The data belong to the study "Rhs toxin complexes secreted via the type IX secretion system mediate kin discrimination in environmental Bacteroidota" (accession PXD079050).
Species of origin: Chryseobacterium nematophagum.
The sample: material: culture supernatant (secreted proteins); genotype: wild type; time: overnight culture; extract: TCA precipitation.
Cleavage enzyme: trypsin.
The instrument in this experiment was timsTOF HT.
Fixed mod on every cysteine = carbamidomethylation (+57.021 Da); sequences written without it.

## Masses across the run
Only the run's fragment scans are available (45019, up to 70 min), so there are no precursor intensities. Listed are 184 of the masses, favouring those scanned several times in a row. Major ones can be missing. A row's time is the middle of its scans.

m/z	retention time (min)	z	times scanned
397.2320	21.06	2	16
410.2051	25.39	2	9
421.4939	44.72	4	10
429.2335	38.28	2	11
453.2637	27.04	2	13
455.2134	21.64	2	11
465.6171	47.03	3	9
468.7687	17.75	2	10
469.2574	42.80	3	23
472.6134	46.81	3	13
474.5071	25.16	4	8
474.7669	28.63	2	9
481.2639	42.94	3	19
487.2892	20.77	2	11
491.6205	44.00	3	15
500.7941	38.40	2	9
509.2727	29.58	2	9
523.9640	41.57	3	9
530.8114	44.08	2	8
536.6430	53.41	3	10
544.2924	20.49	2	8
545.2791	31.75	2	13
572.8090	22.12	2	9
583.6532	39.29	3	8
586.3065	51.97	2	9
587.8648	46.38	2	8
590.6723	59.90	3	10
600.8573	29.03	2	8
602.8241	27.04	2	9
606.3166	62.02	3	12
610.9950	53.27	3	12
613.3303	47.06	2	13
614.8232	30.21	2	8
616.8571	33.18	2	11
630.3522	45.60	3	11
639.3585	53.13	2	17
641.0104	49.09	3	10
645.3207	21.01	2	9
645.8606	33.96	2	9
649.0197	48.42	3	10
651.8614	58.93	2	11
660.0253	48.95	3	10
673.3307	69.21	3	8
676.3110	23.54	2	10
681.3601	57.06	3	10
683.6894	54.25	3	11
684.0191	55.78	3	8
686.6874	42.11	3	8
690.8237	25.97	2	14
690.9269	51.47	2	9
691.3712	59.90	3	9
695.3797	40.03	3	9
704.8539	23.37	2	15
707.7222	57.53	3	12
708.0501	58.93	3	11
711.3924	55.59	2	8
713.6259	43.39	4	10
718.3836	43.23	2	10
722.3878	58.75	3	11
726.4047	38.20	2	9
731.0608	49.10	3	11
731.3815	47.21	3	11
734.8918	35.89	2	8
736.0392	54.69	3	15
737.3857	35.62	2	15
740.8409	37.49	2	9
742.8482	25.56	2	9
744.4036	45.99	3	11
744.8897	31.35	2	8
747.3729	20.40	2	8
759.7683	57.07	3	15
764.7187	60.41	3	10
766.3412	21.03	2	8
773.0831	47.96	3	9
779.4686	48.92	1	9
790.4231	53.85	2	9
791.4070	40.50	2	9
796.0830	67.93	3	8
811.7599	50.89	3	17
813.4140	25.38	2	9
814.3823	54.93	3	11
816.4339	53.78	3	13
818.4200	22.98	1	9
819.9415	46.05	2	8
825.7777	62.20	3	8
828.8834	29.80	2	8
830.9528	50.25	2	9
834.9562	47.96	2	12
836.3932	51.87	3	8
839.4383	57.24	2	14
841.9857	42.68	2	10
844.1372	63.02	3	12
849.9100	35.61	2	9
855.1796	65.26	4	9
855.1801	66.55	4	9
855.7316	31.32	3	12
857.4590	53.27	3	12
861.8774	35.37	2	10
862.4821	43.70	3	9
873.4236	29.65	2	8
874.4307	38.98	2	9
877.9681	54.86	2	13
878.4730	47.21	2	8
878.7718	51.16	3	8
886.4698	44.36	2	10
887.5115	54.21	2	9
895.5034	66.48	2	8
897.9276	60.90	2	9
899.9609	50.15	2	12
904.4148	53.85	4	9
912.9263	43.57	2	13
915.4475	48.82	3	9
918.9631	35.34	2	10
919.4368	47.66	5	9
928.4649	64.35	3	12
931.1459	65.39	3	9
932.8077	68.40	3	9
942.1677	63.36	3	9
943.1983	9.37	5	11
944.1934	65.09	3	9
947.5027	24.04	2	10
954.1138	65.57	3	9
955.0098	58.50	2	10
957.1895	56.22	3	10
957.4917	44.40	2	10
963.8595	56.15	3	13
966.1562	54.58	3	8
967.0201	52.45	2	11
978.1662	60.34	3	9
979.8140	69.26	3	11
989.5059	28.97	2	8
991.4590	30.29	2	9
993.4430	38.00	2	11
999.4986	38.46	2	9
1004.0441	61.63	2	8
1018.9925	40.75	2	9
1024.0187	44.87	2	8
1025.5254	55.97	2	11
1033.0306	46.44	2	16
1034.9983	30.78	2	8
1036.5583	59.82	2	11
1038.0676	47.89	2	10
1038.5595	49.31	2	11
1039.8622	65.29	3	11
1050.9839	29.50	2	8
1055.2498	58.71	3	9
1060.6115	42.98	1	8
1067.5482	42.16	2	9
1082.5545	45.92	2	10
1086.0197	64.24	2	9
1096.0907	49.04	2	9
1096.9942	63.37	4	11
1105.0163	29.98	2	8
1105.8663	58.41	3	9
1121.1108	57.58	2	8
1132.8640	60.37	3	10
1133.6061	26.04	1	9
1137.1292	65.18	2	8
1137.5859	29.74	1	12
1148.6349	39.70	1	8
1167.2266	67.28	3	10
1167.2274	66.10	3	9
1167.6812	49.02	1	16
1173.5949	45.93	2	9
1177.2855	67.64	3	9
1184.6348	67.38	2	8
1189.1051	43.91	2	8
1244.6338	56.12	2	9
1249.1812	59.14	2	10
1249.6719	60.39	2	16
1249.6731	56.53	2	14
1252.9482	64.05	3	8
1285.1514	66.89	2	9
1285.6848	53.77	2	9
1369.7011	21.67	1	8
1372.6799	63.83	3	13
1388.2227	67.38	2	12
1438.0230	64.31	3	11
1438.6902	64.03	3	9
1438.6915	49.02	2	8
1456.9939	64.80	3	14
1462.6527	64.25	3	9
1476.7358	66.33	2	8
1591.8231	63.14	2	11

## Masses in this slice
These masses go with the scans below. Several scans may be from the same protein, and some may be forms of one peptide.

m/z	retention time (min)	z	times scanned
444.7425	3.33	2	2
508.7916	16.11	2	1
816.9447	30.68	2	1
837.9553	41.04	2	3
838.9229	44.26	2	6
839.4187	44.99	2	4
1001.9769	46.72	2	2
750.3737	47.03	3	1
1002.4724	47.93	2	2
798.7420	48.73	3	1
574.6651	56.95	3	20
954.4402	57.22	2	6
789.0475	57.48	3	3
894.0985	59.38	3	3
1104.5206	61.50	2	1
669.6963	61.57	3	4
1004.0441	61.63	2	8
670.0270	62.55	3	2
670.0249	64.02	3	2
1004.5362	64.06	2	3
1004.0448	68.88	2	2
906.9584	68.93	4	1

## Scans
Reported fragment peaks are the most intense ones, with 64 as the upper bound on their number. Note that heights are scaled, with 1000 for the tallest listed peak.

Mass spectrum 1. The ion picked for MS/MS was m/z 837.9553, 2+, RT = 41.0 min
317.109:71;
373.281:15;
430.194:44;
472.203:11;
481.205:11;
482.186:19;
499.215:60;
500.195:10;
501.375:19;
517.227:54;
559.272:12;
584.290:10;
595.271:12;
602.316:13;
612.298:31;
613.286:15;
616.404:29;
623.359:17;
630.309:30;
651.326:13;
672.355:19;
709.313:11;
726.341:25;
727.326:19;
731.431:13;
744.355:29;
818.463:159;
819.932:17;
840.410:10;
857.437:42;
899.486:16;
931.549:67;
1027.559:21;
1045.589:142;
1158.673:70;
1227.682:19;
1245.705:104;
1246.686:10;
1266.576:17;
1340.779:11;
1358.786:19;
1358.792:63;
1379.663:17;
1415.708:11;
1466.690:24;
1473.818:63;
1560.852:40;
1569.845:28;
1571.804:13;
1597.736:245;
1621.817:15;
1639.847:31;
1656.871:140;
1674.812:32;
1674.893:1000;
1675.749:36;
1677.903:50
Assignment: NSDLSLNISDDKLLK
Confidence in the match: 99%
Runners-up: none
Ions assigned: 317.11 = b3, 373.28 = y3, 430.19 = b4, 499.22 = b5-H2O, 500.20 = b5-NH3, 501.38 = y4, 517.23 = b5, 602.32 = a6, 612.30 = b6-H2O, 613.29 = b6-NH3, 616.40 = y5, 623.36 = y11(2+), 630.31 = b6, 726.34 = b7-H2O, 727.33 = b7-NH3, 731.43 = y6, 744.36 = b7, 818.46 = y7, 840.41 = b8-NH3, 857.44 = b8, 931.55 = y8, 1045.59 = y9, 1158.67 = y10, 1245.71 = y11, 1340.78 = y12-H2O, 1358.79 = y12, 1415.71 = b13, 1473.82 = y13, 1560.85 = y14, 1674.89 = precursor

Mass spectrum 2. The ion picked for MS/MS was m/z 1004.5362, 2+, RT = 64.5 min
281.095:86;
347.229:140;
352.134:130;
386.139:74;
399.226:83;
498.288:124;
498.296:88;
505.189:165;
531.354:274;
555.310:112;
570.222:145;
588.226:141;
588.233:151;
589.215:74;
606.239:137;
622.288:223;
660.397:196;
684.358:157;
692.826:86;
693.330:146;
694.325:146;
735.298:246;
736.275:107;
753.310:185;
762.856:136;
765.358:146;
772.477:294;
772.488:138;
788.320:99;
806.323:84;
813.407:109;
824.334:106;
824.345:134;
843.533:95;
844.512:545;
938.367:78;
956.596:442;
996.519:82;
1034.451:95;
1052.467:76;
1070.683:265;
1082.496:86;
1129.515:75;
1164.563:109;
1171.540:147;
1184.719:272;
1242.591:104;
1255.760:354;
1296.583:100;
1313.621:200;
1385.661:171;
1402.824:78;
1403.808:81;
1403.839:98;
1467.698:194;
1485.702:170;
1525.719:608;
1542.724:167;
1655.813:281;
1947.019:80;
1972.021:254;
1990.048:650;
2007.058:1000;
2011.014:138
Assignment: SDSNTTFANLIALQ(+0.98)ALTVK
Confidence in the match: 98%
Runners-up: none
Ions assigned: 347.23 = y3, 505.19 = b5, 531.35 = y5, 588.23 = b6-H2O, 589.22 = b6-NH3, 606.24 = b6, 660.40 = y6, 735.30 = b7-H2O, 736.28 = b7-NH3, 753.31 = b7, 806.32 = b8-H2O, 824.35 = b8, 844.51 = y8, 938.37 = b9, 1034.45 = b10-NH3, 1070.68 = y10, 1164.56 = b11, 1184.72 = y11, 1255.76 = y12, 1402.82 = y13

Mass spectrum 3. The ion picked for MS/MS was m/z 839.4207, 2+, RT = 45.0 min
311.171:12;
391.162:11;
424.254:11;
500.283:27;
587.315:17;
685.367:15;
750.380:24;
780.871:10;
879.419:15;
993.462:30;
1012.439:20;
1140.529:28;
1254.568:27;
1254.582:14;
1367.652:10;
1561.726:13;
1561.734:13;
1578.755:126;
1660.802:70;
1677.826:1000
Assignment: VPNLNFNEYSPIN(+0.98)R
Confidence in the match: 95%
Runners-up: none
Ions assigned: 311.17 = b3, 391.16 = FNE internal, 424.25 = b4, 500.28 = y4, 587.32 = y5, 685.37 = b6, 750.38 = y6, 780.87 = y13-H2O(2+), 879.42 = y7, 993.46 = y8, 1140.53 = y9, 1254.58 = y10, 1367.65 = y11, 1561.73 = y13-NH3, 1578.76 = y13, 1677.83 = precursor

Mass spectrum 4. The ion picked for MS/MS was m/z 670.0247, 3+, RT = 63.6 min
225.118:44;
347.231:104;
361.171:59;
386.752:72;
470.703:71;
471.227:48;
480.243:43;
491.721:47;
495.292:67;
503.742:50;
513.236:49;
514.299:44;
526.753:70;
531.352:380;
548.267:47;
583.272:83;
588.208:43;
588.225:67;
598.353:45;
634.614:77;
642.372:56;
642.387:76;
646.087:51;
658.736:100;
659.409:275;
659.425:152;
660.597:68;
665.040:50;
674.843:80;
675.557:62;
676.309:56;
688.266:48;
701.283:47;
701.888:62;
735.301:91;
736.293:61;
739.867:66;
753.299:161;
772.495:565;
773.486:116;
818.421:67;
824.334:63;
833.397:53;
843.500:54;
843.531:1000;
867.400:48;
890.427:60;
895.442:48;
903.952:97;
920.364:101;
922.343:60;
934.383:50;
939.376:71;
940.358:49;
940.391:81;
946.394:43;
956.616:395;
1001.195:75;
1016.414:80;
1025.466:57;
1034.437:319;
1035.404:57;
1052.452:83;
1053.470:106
The same neutral mass as scan 2, at another charge. A modification may sit on another residue here, which would move the fragments between the two sites. Shared peaks include that scan's b7, b8, y3 and y5.
Assignment: SDSNTTFAN(+0.98)LIALQALTVK
Confidence in the match: 95%
Runners-up: none
Ions assigned: 347.23 = y3, 386.75 = y7(2+), 531.35 = y5, 588.23 = b6-H2O, 642.39 = y6-NH3, 659.41 = y6, 735.30 = b7-H2O, 736.29 = b7-NH3, 753.30 = b7, 772.50 = y7, 824.33 = b8, 843.53 = y8, 922.34 = b9-NH3, 939.38 = b9, 956.62 = y9, 1034.44 = b10-H2O, 1052.45 = b10

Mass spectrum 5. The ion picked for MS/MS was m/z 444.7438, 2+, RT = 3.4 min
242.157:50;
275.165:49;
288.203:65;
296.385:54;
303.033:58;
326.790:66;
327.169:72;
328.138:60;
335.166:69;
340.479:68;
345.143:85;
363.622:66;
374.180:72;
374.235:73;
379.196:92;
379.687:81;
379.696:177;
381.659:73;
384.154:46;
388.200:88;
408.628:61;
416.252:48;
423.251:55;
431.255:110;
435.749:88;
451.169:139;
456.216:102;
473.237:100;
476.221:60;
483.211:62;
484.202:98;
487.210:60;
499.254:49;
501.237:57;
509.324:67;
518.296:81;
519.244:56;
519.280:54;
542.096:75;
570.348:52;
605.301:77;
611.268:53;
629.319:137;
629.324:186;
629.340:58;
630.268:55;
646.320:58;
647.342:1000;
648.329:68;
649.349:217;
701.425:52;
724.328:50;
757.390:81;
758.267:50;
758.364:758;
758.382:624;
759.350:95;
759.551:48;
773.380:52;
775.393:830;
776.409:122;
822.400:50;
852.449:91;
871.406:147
Assignment: IQESGVQK
Confidence in the match: 99%
Runners-up: none
Ions assigned: 374.24 = y3, 379.20 = y7-H2O(2+), 379.69 = y7-NH3(2+), 388.20 = y7(2+), 431.26 = y4, 518.30 = y5, 629.32 = y6-H2O, 647.34 = y6, 757.39 = y7-H2O, 758.36 = y7-NH3, 775.39 = y7

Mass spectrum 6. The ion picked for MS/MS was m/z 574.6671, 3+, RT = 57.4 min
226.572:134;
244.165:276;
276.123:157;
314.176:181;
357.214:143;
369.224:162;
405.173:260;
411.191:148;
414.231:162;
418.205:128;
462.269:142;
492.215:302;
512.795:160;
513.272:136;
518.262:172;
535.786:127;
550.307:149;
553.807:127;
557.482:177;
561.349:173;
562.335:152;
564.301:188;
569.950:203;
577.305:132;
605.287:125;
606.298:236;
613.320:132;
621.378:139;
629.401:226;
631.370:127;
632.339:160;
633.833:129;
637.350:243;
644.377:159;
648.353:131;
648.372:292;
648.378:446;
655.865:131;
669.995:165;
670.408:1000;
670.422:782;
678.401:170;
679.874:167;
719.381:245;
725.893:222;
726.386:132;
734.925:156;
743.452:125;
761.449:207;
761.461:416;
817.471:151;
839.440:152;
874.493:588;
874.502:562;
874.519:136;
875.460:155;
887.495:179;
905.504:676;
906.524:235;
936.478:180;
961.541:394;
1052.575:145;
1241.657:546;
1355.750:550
Assignment: YKAVVSLSGFAEIIPK
Confidence in the match: 99%
Runners-up: none
Ions assigned: 244.17 = y2, 357.21 = AVVS internal, 405.17 = GFAE internal, 462.27 = b4, 553.81 = b11-NH3(2+), 561.35 = b5, 648.37 = b6, 670.41 = y6, 743.45 = b7-H2O, 761.46 = b7, 817.47 = y7, 874.50 = y8, 887.50 = b9-H2O, 905.50 = b9, 961.54 = y9, 1052.58 = b10

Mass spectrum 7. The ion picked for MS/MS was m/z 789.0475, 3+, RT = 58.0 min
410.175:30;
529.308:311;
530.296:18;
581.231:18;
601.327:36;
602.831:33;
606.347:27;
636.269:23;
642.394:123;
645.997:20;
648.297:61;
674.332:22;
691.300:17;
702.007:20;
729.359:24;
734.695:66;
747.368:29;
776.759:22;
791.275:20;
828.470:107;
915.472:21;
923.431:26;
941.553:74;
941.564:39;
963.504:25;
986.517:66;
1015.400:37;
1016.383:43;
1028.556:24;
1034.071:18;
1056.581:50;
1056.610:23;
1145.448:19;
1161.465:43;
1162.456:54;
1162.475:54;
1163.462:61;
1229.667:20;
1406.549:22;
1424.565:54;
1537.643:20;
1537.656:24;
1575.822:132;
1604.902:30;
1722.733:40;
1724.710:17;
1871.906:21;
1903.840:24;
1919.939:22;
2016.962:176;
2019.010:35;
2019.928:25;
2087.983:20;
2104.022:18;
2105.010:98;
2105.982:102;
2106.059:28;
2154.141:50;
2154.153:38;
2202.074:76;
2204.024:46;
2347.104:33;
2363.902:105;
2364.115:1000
Assignment: YPSPDN(+0.98)DPQFFDIWLPEKR
Confidence in the match: 70%
Runners-up: none
Ions assigned: 529.31 = y4, 642.39 = y5, 828.47 = y6, 941.55 = y7, 1015.40 = b9, 1056.58 = y8, 1145.45 = b10-NH3, 1162.48 = b10, 1406.55 = b12-H2O, 1424.57 = b12, 1537.64 = b13, 1575.82 = y12, 2087.98 = y17-NH3, 2105.01 = y17

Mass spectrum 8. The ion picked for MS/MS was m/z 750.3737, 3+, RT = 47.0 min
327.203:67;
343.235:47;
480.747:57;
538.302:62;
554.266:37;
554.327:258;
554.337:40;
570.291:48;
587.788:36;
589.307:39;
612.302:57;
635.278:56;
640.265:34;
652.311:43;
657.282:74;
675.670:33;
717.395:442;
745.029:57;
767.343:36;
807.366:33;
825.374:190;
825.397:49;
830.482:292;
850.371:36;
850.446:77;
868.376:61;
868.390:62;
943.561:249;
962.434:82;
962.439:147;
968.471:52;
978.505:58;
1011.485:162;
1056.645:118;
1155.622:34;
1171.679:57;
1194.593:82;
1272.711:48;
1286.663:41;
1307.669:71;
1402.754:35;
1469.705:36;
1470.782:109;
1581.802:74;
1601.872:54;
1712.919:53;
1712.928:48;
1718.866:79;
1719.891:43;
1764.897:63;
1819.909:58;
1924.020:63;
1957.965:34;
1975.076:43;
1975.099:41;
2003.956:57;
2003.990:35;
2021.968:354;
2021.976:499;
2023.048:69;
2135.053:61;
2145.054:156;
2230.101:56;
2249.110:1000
Assignment: NISDTHLFVFIHGGSFTGGDK
Confidence in the match: 90%
Runners-up: none
Ions assigned: 807.37 = y9-H2O, 825.37 = y9, 962.43 = y10, 1011.49 = y19(2+), 1581.80 = y15, 1718.87 = y16, 1819.91 = y17, 2003.96 = y19-H2O, 2021.97 = y19, 2135.05 = y20
Looks chimeric with: QVVPNPTNQTDILIYPNPVK/3 at m/z 750.74, with 327.20 = b3, 343.24 = y3, 554.33 = y5, 717.40 = y6, 850.45 = b8, 943.56 = y8, 978.51 = b9, 1056.65 = y9, 1272.71 = y11, 1712.92 = y15, 1924.02 = y17

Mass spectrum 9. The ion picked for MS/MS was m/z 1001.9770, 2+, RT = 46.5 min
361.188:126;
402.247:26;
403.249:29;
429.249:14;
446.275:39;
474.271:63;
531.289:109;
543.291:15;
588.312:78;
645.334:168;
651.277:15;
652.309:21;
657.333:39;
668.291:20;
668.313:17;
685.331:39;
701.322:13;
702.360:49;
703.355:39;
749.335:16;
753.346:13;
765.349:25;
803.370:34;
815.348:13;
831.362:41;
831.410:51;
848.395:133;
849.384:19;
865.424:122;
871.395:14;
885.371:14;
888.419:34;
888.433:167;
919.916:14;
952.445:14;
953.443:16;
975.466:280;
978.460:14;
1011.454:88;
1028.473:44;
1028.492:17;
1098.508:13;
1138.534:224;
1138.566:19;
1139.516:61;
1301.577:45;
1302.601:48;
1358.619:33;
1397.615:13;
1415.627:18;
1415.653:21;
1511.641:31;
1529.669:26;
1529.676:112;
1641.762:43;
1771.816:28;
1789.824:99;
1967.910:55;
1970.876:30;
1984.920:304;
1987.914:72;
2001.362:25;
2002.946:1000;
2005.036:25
Assignment: VNFINNYYSGWNENIR
Confidence in the match: 99%
Runners-up: none
Ions assigned: 361.19 = b3, 402.25 = y3, 446.28 = a4, 474.27 = b4, 531.29 = y4, 588.31 = b5, 645.33 = y5, 685.33 = b6-NH3, 702.36 = b6, 765.35 = y12(2+), 831.41 = y6, 848.40 = b7-NH3, 865.42 = b7, 871.40 = y7-NH3, 888.43 = y7, 952.45 = y15(2+), 975.47 = y8, 1011.45 = b8-NH3, 1028.49 = b8, 1098.51 = b9-NH3, 1138.53 = y9, 1301.58 = y10, 1358.62 = b11, 1397.62 = y11-H2O, 1415.63 = y11, 1529.68 = y12, 1771.82 = y14-H2O, 1789.82 = y14, 2002.95 = precursor

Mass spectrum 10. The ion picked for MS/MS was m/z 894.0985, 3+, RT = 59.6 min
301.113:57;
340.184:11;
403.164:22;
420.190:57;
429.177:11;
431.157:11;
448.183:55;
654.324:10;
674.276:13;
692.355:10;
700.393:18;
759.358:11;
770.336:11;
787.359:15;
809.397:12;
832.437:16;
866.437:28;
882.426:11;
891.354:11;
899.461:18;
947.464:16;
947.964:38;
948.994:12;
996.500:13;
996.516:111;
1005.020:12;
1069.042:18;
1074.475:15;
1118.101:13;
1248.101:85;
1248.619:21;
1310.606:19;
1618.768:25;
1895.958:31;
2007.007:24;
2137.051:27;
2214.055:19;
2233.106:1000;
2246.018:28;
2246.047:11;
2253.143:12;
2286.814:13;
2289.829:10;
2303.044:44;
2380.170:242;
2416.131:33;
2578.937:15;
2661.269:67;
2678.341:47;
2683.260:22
Assignment: ANDFPEIYLFYGESDKVLSGSNSK
Confidence in the match: 90%
Runners-up: none
Ions assigned: 301.11 = b3, 340.18 = PEI internal, 420.19 = a4, 431.16 = b4-NH3, 448.18 = b4, 654.32 = y13(2+), 674.28 = b6, 692.36 = y7, 770.34 = b7-NH3, 787.36 = b7, 809.40 = y15(2+), 947.46 = y17(2+), 1248.10 = y22(2+), 2007.01 = y18, 2233.11 = y20, 2246.05 = b20, 2380.17 = y21

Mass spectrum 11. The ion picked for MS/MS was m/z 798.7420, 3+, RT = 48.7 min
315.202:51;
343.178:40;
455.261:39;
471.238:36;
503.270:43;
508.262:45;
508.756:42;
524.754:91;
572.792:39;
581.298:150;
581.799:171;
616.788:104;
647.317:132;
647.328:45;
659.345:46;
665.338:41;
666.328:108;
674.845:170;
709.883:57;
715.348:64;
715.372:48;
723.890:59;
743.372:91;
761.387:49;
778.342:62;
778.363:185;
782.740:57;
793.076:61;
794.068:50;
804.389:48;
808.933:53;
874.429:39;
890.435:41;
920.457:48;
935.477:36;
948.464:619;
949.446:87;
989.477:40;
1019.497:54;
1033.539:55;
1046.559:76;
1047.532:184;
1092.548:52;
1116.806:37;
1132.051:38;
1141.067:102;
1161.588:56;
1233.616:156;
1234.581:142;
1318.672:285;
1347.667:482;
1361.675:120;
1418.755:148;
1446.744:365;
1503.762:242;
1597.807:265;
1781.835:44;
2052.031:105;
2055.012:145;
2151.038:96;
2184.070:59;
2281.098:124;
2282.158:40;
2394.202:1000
Assignment: LPEPTAHTSVQWVGIMNSMAPK
Confidence in the match: 99%
Runners-up: none
Ions assigned: 315.20 = y3, 343.18 = WVG internal, 471.24 = QWVG internal, 508.26 = b10-H2O(2+), 572.79 = b11-NH3(2+), 581.30 = b11(2+), 581.80 = b11(2+) isotope, 647.32 = y6, 665.34 = b12-H2O(2+), 715.35 = b13-NH3(2+), 743.37 = b14-H2O(2+), 778.36 = y7, 793.08 = precursor-NH3(3+), 808.93 = b15(2+), 874.43 = b16(2+), 920.46 = y17-NH3(2+), 948.46 = y9, 1019.50 = y19-NH3(2+), 1033.54 = b10, 1047.53 = y10, 1092.55 = y20(2+), 1132.05 = y21-H2O(2+), 1141.07 = y21(2+), 1161.59 = b11, 1233.62 = y11, 1347.67 = b12, 1361.68 = y12, 1446.74 = b13, 1503.76 = b14, 2055.01 = y19, 2151.04 = b20, 2184.07 = y20, 2281.10 = y21, 2394.20 = precursor

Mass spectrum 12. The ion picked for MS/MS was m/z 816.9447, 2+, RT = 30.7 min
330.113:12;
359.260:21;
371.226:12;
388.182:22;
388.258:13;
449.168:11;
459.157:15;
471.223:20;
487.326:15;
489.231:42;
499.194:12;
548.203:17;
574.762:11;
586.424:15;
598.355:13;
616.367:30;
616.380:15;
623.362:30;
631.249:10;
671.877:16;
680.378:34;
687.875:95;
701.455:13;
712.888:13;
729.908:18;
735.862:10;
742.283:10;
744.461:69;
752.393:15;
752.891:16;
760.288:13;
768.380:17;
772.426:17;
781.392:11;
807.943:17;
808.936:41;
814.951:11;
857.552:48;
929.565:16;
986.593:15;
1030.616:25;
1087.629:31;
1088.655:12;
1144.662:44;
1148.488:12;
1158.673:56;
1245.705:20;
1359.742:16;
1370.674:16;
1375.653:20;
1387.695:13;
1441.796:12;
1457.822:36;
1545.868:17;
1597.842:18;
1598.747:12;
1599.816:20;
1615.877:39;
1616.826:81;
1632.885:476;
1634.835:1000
Assignment: SSVNTNTLDDKVLVK
Confidence in the match: 99%
Runners-up: none
Ions assigned: 359.26 = y3, 388.18 = b4, 471.22 = b5-H2O, 489.23 = b5, 586.42 = y5, 623.36 = y11(2+), 671.88 = y12-NH3(2+), 680.38 = y12(2+), 701.46 = y6, 729.91 = y13(2+), 807.94 = precursor-H2O(2+), 929.57 = y8, 1030.62 = y9, 1144.66 = y10, 1245.71 = y11, 1359.74 = y12, 1370.67 = b13-NH3, 1387.70 = b13, 1441.80 = y13-NH3, 1545.87 = y14, 1632.89 = precursor

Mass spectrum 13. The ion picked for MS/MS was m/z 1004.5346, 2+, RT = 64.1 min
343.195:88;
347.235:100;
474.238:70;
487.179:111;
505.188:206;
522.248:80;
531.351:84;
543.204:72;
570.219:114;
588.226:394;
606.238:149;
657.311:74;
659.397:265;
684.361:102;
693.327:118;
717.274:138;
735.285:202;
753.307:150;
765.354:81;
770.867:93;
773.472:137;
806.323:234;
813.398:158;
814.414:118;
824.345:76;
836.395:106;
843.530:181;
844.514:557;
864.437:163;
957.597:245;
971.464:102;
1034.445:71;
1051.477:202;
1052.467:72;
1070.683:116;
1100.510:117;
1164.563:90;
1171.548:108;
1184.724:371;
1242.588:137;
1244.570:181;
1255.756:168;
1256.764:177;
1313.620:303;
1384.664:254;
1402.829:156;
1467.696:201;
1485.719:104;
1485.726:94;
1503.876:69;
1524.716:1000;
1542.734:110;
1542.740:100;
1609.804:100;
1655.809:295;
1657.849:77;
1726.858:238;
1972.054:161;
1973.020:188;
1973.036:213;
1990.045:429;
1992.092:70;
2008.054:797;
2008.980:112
The same neutral mass as scan 4, in a different charge state and at about the same time. A modification may sit on another residue here, which would move the fragments between the two sites. The peaks in common include that scan's b7, b8 and y5.
Assignment: SDSNTTFANLIALQ(+0.98)ALTVK
Confidence in the match: 85%
Runners-up: none
Ions assigned: 487.18 = b5-H2O, 505.19 = b5, 531.35 = y5, 588.23 = b6-H2O, 606.24 = b6, 753.31 = b7, 773.47 = y7, 806.32 = b8-H2O, 824.35 = b8, 844.51 = y8, 957.60 = y9, 1034.45 = b10-NH3, 1051.48 = b10, 1070.68 = y10, 1164.56 = b11, 1184.72 = y11, 1255.76 = y12, 1256.76 = y12 isotope, 1402.83 = y13, 1503.88 = y14, 2008.05 = precursor

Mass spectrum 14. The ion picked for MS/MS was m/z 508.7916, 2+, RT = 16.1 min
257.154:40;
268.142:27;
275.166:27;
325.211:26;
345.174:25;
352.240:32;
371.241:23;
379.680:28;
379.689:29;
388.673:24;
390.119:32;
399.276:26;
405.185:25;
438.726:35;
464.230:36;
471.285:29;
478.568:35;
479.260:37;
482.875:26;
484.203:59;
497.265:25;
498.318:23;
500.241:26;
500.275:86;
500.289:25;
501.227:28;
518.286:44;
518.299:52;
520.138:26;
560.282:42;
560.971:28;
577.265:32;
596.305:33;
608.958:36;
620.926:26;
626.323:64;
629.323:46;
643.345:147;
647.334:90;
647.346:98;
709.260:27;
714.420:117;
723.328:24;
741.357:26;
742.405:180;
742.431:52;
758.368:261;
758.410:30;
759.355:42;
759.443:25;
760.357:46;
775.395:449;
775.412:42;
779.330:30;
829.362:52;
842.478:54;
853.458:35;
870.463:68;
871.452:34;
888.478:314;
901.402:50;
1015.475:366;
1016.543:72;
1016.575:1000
Relative to scan 5, this peptide measures about 128.10 Da heavier. The peaks in common include scan 5's y5, y6 and y7.
Assignment: KIQESGVQK
Confidence in the match: 99%
Runners-up: none
Ions assigned: 275.17 = y2, 352.24 = b3-H2O, 379.69 = y7-NH3(2+), 500.28 = precursor-NH3(2+), 500.29 = y5-H2O, 518.30 = y5, 626.32 = b6-NH3, 629.32 = y6-H2O, 643.35 = b6, 647.33 = y6, 742.41 = b7, 758.37 = y7-NH3, 775.40 = y7, 870.46 = b8, 871.45 = y8-NH3, 888.48 = y8, 1016.58 = precursor

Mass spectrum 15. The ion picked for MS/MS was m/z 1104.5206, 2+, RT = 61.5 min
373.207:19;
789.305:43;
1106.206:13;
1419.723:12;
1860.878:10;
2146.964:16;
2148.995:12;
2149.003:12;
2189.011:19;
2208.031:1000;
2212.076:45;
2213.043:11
Assignment: YPSPDNDPQFFDIWLPEK
Confidence in the match: 60%
Runners-up: none
Ions assigned: 373.21 = y3, 789.31 = b7, 1419.72 = y11, 1860.88 = y15, 2208.03 = precursor

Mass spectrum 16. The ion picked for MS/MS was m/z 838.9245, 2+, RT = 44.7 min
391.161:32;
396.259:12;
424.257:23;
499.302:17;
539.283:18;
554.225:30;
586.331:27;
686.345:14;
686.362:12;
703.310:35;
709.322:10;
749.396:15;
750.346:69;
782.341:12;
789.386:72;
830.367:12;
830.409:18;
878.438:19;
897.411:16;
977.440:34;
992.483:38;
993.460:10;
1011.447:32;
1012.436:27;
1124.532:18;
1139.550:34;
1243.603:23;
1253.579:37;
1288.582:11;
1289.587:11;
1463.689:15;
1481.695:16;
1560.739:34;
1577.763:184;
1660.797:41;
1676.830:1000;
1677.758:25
Compared with scan 3, the neutral mass is about 0.99 Da lighter. Recurring here: that scan's b4. Shifted by that mass: that scan's y4 to 499.30, y5 to 586.33, y6 to 749.40, y7 to 878.44, y8 to 992.48.
Assignment: VPNLNFNEYSPINR
Confidence in the match: 99%
Runners-up: none
Ions assigned: 391.16 = FNE internal, 396.26 = a4, 424.26 = b4, 499.30 = y4, 554.23 = FNEY internal, 586.33 = y5, 749.40 = y6, 789.39 = y13(2+), 830.41 = precursor-NH3(2+), 878.44 = y7, 992.48 = y8, 1139.55 = y9, 1253.58 = y10, 1463.69 = y12-NH3, 1560.74 = y13-NH3, 1577.76 = y13, 1676.83 = precursor

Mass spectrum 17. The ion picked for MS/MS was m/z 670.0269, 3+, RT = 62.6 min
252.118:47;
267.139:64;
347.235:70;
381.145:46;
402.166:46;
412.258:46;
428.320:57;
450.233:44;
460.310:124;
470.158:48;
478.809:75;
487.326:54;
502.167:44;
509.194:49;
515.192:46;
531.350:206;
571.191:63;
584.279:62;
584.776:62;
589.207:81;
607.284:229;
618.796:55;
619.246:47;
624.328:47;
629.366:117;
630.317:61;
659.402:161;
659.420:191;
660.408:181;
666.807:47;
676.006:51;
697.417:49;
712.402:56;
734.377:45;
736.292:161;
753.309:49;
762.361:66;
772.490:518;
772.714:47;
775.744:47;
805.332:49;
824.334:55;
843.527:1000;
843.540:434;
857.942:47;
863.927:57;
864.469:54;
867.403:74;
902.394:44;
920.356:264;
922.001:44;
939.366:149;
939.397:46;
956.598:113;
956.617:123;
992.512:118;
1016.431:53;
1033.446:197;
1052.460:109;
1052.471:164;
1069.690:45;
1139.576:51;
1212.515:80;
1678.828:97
Same neutral mass as scan 2, at another charge, but 2 min earlier. A modification may sit on another residue here, which would move the fragments between the two sites. The peaks in common include that scan's b7, b8, y3 and y5.
Assignment: SDSNTTFAN(+0.98)LIALQALTVK
Confidence in the match: 75%
Runners-up: SDSN(+0.98)TTFANLIALQALTVK (20%)
The fragments leave the site open.
Ions assigned, taking the likeliest candidate: 347.24 = y3, 460.31 = y4, 478.81 = y9(2+), 531.35 = y5, 589.21 = b6-NH3, 659.40 = y6, 736.29 = b7-NH3, 753.31 = b7, 772.49 = y7, 824.33 = b8, 843.53 = y8, 939.37 = b9, 956.62 = y9, 1052.46 = b10, 1069.69 = y10

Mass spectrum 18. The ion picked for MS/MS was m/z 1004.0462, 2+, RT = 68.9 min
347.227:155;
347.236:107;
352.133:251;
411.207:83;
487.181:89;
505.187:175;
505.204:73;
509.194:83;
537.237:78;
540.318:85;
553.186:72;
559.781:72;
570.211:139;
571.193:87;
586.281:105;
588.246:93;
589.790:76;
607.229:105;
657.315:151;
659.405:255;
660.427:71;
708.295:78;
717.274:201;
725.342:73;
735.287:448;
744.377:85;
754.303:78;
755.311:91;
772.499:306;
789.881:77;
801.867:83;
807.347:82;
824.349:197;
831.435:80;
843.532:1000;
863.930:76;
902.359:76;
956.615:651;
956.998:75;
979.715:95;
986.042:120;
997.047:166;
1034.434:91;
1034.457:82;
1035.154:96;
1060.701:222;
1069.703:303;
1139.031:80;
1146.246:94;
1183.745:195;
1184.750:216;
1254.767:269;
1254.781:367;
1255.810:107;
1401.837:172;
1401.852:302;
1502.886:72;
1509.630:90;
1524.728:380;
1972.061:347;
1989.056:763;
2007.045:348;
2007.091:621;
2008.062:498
Relative to scan 4, the neutral mass is about 0.97 Da lighter. Recurring here: scan 4's b8, y3, y6, y7, y8 and y9.
Assignment: SDSNTTFANLIALQALTVK
Confidence in the match: 99%
Runners-up: none
Ions assigned: 347.23 = y3, 487.18 = b5-H2O, 505.19 = b5, 659.41 = y6, 735.29 = b7-H2O, 772.50 = y7, 824.35 = b8, 843.53 = y8, 956.62 = y9, 1034.43 = b10-NH3, 1069.70 = y10, 1183.75 = y11, 1184.75 = y11 isotope, 1254.78 = y12, 1401.85 = y13, 1502.89 = y14, 2007.09 = precursor

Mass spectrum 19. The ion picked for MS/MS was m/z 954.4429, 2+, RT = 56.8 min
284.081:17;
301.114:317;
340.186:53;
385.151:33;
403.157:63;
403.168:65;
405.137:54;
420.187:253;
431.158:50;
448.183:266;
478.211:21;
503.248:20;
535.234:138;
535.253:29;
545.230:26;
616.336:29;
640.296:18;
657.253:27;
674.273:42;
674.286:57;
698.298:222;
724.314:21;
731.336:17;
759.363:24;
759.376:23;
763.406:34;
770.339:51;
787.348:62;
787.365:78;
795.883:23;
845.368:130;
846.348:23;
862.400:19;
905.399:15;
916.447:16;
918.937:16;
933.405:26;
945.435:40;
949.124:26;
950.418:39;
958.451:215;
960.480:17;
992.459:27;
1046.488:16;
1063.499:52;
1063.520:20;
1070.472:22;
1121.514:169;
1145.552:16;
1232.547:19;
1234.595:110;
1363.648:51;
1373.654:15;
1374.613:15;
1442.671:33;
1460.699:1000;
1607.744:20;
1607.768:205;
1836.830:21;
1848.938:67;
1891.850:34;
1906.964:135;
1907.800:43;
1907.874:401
Relative to scan 10, the neutral mass is about 772.40 Da lighter. The peaks in common include scan 10's b3, b4, b6 and b7. Moved by the same mass: that scan's y18 to 1234.60 (y10 here), y20 to 1460.70 (y12 here), y21 to 1607.77 (y13 here).
Assignment: ANDFPEIYLFYGESDK
Confidence in the match: 99%
Runners-up: none
Ions assigned: 301.11 = b3, 340.19 = PEI internal, 420.19 = a4, 431.16 = b4-NH3, 448.18 = b4, 478.21 = y4, 503.25 = PEIY internal, 535.23 = y5, 545.23 = b5, 616.34 = PEIYL internal, 657.25 = b6-NH3, 674.27 = b6, 698.30 = y6, 759.36 = a7, 763.41 = PEIYLF internal, 770.34 = b7-NH3, 787.37 = b7, 795.88 = y13-NH3(2+), 845.37 = y7, 918.94 = y15(2+), 933.41 = b8-NH3, 945.44 = precursor-H2O(2+), 950.42 = b8, 958.45 = y8, 1046.49 = b9-NH3, 1063.50 = b9, 1121.51 = y9, 1234.60 = y10, 1363.65 = y11, 1373.65 = b11, 1442.67 = y12-H2O, 1460.70 = y12, 1607.77 = y13, 1836.83 = y15, 1907.87 = precursor

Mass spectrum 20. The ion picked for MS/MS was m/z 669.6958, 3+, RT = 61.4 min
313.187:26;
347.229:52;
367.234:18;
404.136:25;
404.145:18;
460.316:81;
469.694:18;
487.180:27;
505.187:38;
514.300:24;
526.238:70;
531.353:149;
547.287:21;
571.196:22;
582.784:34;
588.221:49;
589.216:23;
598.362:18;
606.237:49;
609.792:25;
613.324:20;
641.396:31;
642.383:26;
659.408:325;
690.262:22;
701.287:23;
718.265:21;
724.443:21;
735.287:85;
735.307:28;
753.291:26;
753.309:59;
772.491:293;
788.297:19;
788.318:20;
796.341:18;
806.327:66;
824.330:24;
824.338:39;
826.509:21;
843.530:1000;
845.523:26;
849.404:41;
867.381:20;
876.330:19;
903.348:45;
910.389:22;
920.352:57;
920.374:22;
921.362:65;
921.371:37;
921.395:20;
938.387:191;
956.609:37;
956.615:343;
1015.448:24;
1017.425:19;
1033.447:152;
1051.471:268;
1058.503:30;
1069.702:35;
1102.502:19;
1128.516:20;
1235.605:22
The same neutral mass as scan 18, in a different charge state, but 8 min earlier. Recurring here: that scan's b5, b8, y3, y6, y7, y8, y9 and y10.
Assignment: SDSNTTFANLIALQALTVK
Confidence in the match: 99%
Runners-up: none
Ions assigned: 313.19 = ALQ internal, 347.23 = y3, 404.15 = b4, 460.32 = y4, 487.18 = b5-H2O, 505.19 = b5, 531.35 = y5, 588.22 = b6-H2O, 589.22 = b6-NH3, 606.24 = b6, 641.40 = y6-H2O, 642.38 = y6-NH3, 659.41 = y6, 735.29 = b7-H2O, 753.31 = b7, 772.49 = y7, 806.33 = b8-H2O, 824.34 = b8, 826.51 = y8-NH3, 843.53 = y8, 910.39 = a9, 920.37 = b9-H2O, 921.36 = b9-NH3, 938.39 = b9, 956.62 = y9, 1033.45 = b10-H2O, 1051.47 = b10, 1069.70 = y10, 1235.61 = b12

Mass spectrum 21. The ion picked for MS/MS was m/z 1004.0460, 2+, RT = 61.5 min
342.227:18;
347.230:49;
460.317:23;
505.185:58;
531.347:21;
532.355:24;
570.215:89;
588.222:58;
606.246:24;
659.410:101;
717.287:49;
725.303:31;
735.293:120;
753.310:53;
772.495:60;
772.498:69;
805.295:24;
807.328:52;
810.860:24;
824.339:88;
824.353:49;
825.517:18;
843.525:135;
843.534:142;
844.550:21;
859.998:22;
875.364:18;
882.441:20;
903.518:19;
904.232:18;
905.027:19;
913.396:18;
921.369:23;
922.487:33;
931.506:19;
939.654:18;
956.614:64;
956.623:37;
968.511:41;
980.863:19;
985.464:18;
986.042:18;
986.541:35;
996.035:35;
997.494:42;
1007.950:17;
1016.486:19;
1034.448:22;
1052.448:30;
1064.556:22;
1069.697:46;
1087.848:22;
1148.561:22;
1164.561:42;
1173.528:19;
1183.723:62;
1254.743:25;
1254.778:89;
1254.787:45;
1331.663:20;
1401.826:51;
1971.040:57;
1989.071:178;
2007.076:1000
Same precursor as scan 18, but 7 min earlier. The peaks in common include that scan's y6, y7, y8, y9, y10, y11, y12 and y13.
Assignment: SDSNTTFANLIALQALTVK
Confidence in the match: 99%
Runners-up: none
Ions assigned: 347.23 = y3, 460.32 = y4, 505.19 = b5, 531.35 = y5, 588.22 = b6-H2O, 606.25 = b6, 659.41 = y6, 735.29 = b7-H2O, 753.31 = b7, 772.50 = y7, 807.33 = b8-NH3, 824.34 = b8, 825.52 = y8-H2O, 843.53 = y8, 921.37 = b9-NH3, 956.61 = y9, 1034.45 = b10-NH3, 1069.70 = y10, 1164.56 = b11, 1183.72 = y11, 1254.78 = y12, 1331.66 = b13-NH3, 1401.83 = y13, 2007.08 = precursor

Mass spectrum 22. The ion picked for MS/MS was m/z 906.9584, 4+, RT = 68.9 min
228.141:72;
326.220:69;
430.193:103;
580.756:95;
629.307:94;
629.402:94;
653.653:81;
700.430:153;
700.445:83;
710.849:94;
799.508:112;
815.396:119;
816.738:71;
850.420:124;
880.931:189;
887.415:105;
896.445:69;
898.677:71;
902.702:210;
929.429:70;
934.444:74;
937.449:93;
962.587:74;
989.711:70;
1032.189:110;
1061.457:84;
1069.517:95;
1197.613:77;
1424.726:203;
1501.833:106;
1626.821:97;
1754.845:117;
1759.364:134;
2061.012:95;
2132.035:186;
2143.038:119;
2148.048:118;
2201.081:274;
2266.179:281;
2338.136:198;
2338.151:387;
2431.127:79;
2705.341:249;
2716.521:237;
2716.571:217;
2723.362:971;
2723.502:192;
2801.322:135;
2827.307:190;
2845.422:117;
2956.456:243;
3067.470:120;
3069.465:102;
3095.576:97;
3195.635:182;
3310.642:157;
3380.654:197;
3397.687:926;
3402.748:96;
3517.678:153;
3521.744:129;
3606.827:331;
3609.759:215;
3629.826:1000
Against scan 8, the neutral mass is about 1375.71 Da heavier. Moved by the same mass: that scan's y9 to 2201.08 (y22 here), y10 to 2338.14 (y23 here), y17 to 3195.64 (y30 here), y19 to 3397.69 (y32 here).
Assignment: NISDTHLFVFIHGGSFTGGDKTDSEYVAAINAIK
Confidence in the match: 90%
Runners-up: none
Ions assigned: 430.19 = b4, 629.40 = y6, 700.43 = y7, 799.51 = y8, 902.70 = precursor-NH3(4+), 937.45 = b17(2+), 1032.19 = y29(3+), 1424.73 = b12, 1754.85 = b16-H2O, 2201.08 = y22, 2338.14 = y23, 3067.47 = b29, 3195.64 = y30, 3310.64 = y31, 3380.65 = y32-NH3, 3397.69 = y32

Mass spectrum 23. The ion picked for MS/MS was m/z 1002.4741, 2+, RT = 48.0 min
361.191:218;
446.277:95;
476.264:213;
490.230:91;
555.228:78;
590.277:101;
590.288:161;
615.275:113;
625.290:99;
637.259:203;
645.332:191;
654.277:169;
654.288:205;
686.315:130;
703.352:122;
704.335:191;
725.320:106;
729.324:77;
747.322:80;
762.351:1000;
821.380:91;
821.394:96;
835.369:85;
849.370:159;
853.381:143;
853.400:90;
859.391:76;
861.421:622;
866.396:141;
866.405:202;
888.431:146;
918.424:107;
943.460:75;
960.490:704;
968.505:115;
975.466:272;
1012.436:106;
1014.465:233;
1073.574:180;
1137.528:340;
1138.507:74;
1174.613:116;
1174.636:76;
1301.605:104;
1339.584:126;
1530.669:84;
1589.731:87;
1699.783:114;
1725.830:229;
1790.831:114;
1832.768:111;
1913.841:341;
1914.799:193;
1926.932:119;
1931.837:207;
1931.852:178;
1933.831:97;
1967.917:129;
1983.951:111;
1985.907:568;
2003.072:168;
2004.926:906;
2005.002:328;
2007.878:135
Compared with scan 9, this peptide measures about 0.99 Da heavier. Recurring here: scan 9's b3, y5, y7, y8 and y10. Moved by the same mass: scan 9's b6 to 703.35, b7 to 866.41, y12 to 1530.67, y14 to 1790.83.
Assignment: VNFIN(+0.98)NYYSGWNENIR
Confidence in the match: 65%
Runners-up: VNFINN(+0.98)YYSGWNENIR (35%)
The fragments leave the site open.
Ions assigned, taking the likeliest candidate: 361.19 = b3, 645.33 = y5, 686.32 = b6-NH3, 703.35 = b6, 849.37 = b7-NH3, 866.41 = b7, 888.43 = y7, 975.47 = y8, 1012.44 = b8-NH3, 1138.51 = y9, 1301.61 = y10, 1530.67 = y12, 1790.83 = y14

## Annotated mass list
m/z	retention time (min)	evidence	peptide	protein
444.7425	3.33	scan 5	IQESGVQK	Alpha/beta hydrolase (A0A3M7LG72)
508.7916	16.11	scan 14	KIQESGVQK	Alpha/beta hydrolase (A0A3M7LG72)
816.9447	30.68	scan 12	SSVNTNTLDDKVLVK	gltX
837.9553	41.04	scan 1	NSDLSLNISDDKLLK	gltX
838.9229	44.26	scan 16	VPNLNFNEYSPINR	Alpha/beta hydrolase (A0A3M7LG72)
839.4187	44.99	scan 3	VPNLNFNEYSPIN(+0.98)R	Alpha/beta hydrolase (A0A3M7LG72)
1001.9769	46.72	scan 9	VNFINNYYSGWNENIR	Alpha/beta hydrolase (A0A3M7LG72)
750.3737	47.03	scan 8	NISDTHLFVFIHGGSFTGGDK	Alpha/beta hydrolase (A0A3M7LG72)
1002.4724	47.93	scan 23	VNFIN(+0.98)NYYSGWNENIR (site uncertain)	Alpha/beta hydrolase (A0A3M7LG72)
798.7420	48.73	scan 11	LPEPTAHTSVQWVGIMNSMAPK	Cytochrome C (A0A3M7LEV6)
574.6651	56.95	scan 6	YKAVVSLSGFAEIIPK	Alpha/beta hydrolase (A0A3M7LG72)
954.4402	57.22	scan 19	ANDFPEIYLFYGESDK	Alpha/beta hydrolase (A0A3M7LG72)
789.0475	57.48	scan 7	YPSPDN(+0.98)DPQFFDIWLPEKR (uncertain)	Alpha/beta hydrolase (A0A3M7LG72), if the peptide is right
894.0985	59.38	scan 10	ANDFPEIYLFYGESDKVLSGSNSK	Alpha/beta hydrolase (A0A3M7LG72)
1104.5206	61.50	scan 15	YPSPDNDPQFFDIWLPEK (uncertain)	Alpha/beta hydrolase (A0A3M7LG72), if the peptide is right
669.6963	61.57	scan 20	SDSNTTFANLIALQALTVK	Alpha/beta hydrolase (A0A3M7LG72)
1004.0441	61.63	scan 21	SDSNTTFANLIALQALTVK	Alpha/beta hydrolase (A0A3M7LG72)
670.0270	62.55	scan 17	SDSNTTFAN(+0.98)LIALQALTVK (site uncertain)	Alpha/beta hydrolase (A0A3M7LG72)
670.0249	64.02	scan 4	SDSNTTFAN(+0.98)LIALQALTVK	Alpha/beta hydrolase (A0A3M7LG72)
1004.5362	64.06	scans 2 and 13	SDSNTTFANLIALQ(+0.98)ALTVK	Alpha/beta hydrolase (A0A3M7LG72)
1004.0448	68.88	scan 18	SDSNTTFANLIALQALTVK	Alpha/beta hydrolase (A0A3M7LG72)
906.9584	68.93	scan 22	NISDTHLFVFIHGGSFTGGDKTDSEYVAAINAIK	Alpha/beta hydrolase (A0A3M7LG72)

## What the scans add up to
- Scans 1 and 12: 2 peptides of Glutamate--tRNA ligase (gltX, A0A3M7L6E8). These scans cover residues 181-195 and 438-452 of its 578 residues.
- Scans 2, 3, 4, 5, 6, 8, 9, 10, 13, 14, 16, 17, 18, 19, 20, 21, 22 and 23: 10 peptides of Alpha/beta hydrolase (D1632_03905, A0A3M7LG72). These scans cover residues 43-58, 78-111, 189-237, 244-267 and 272-280 of its 315 residues. Scans 7 and 15 may belong here too.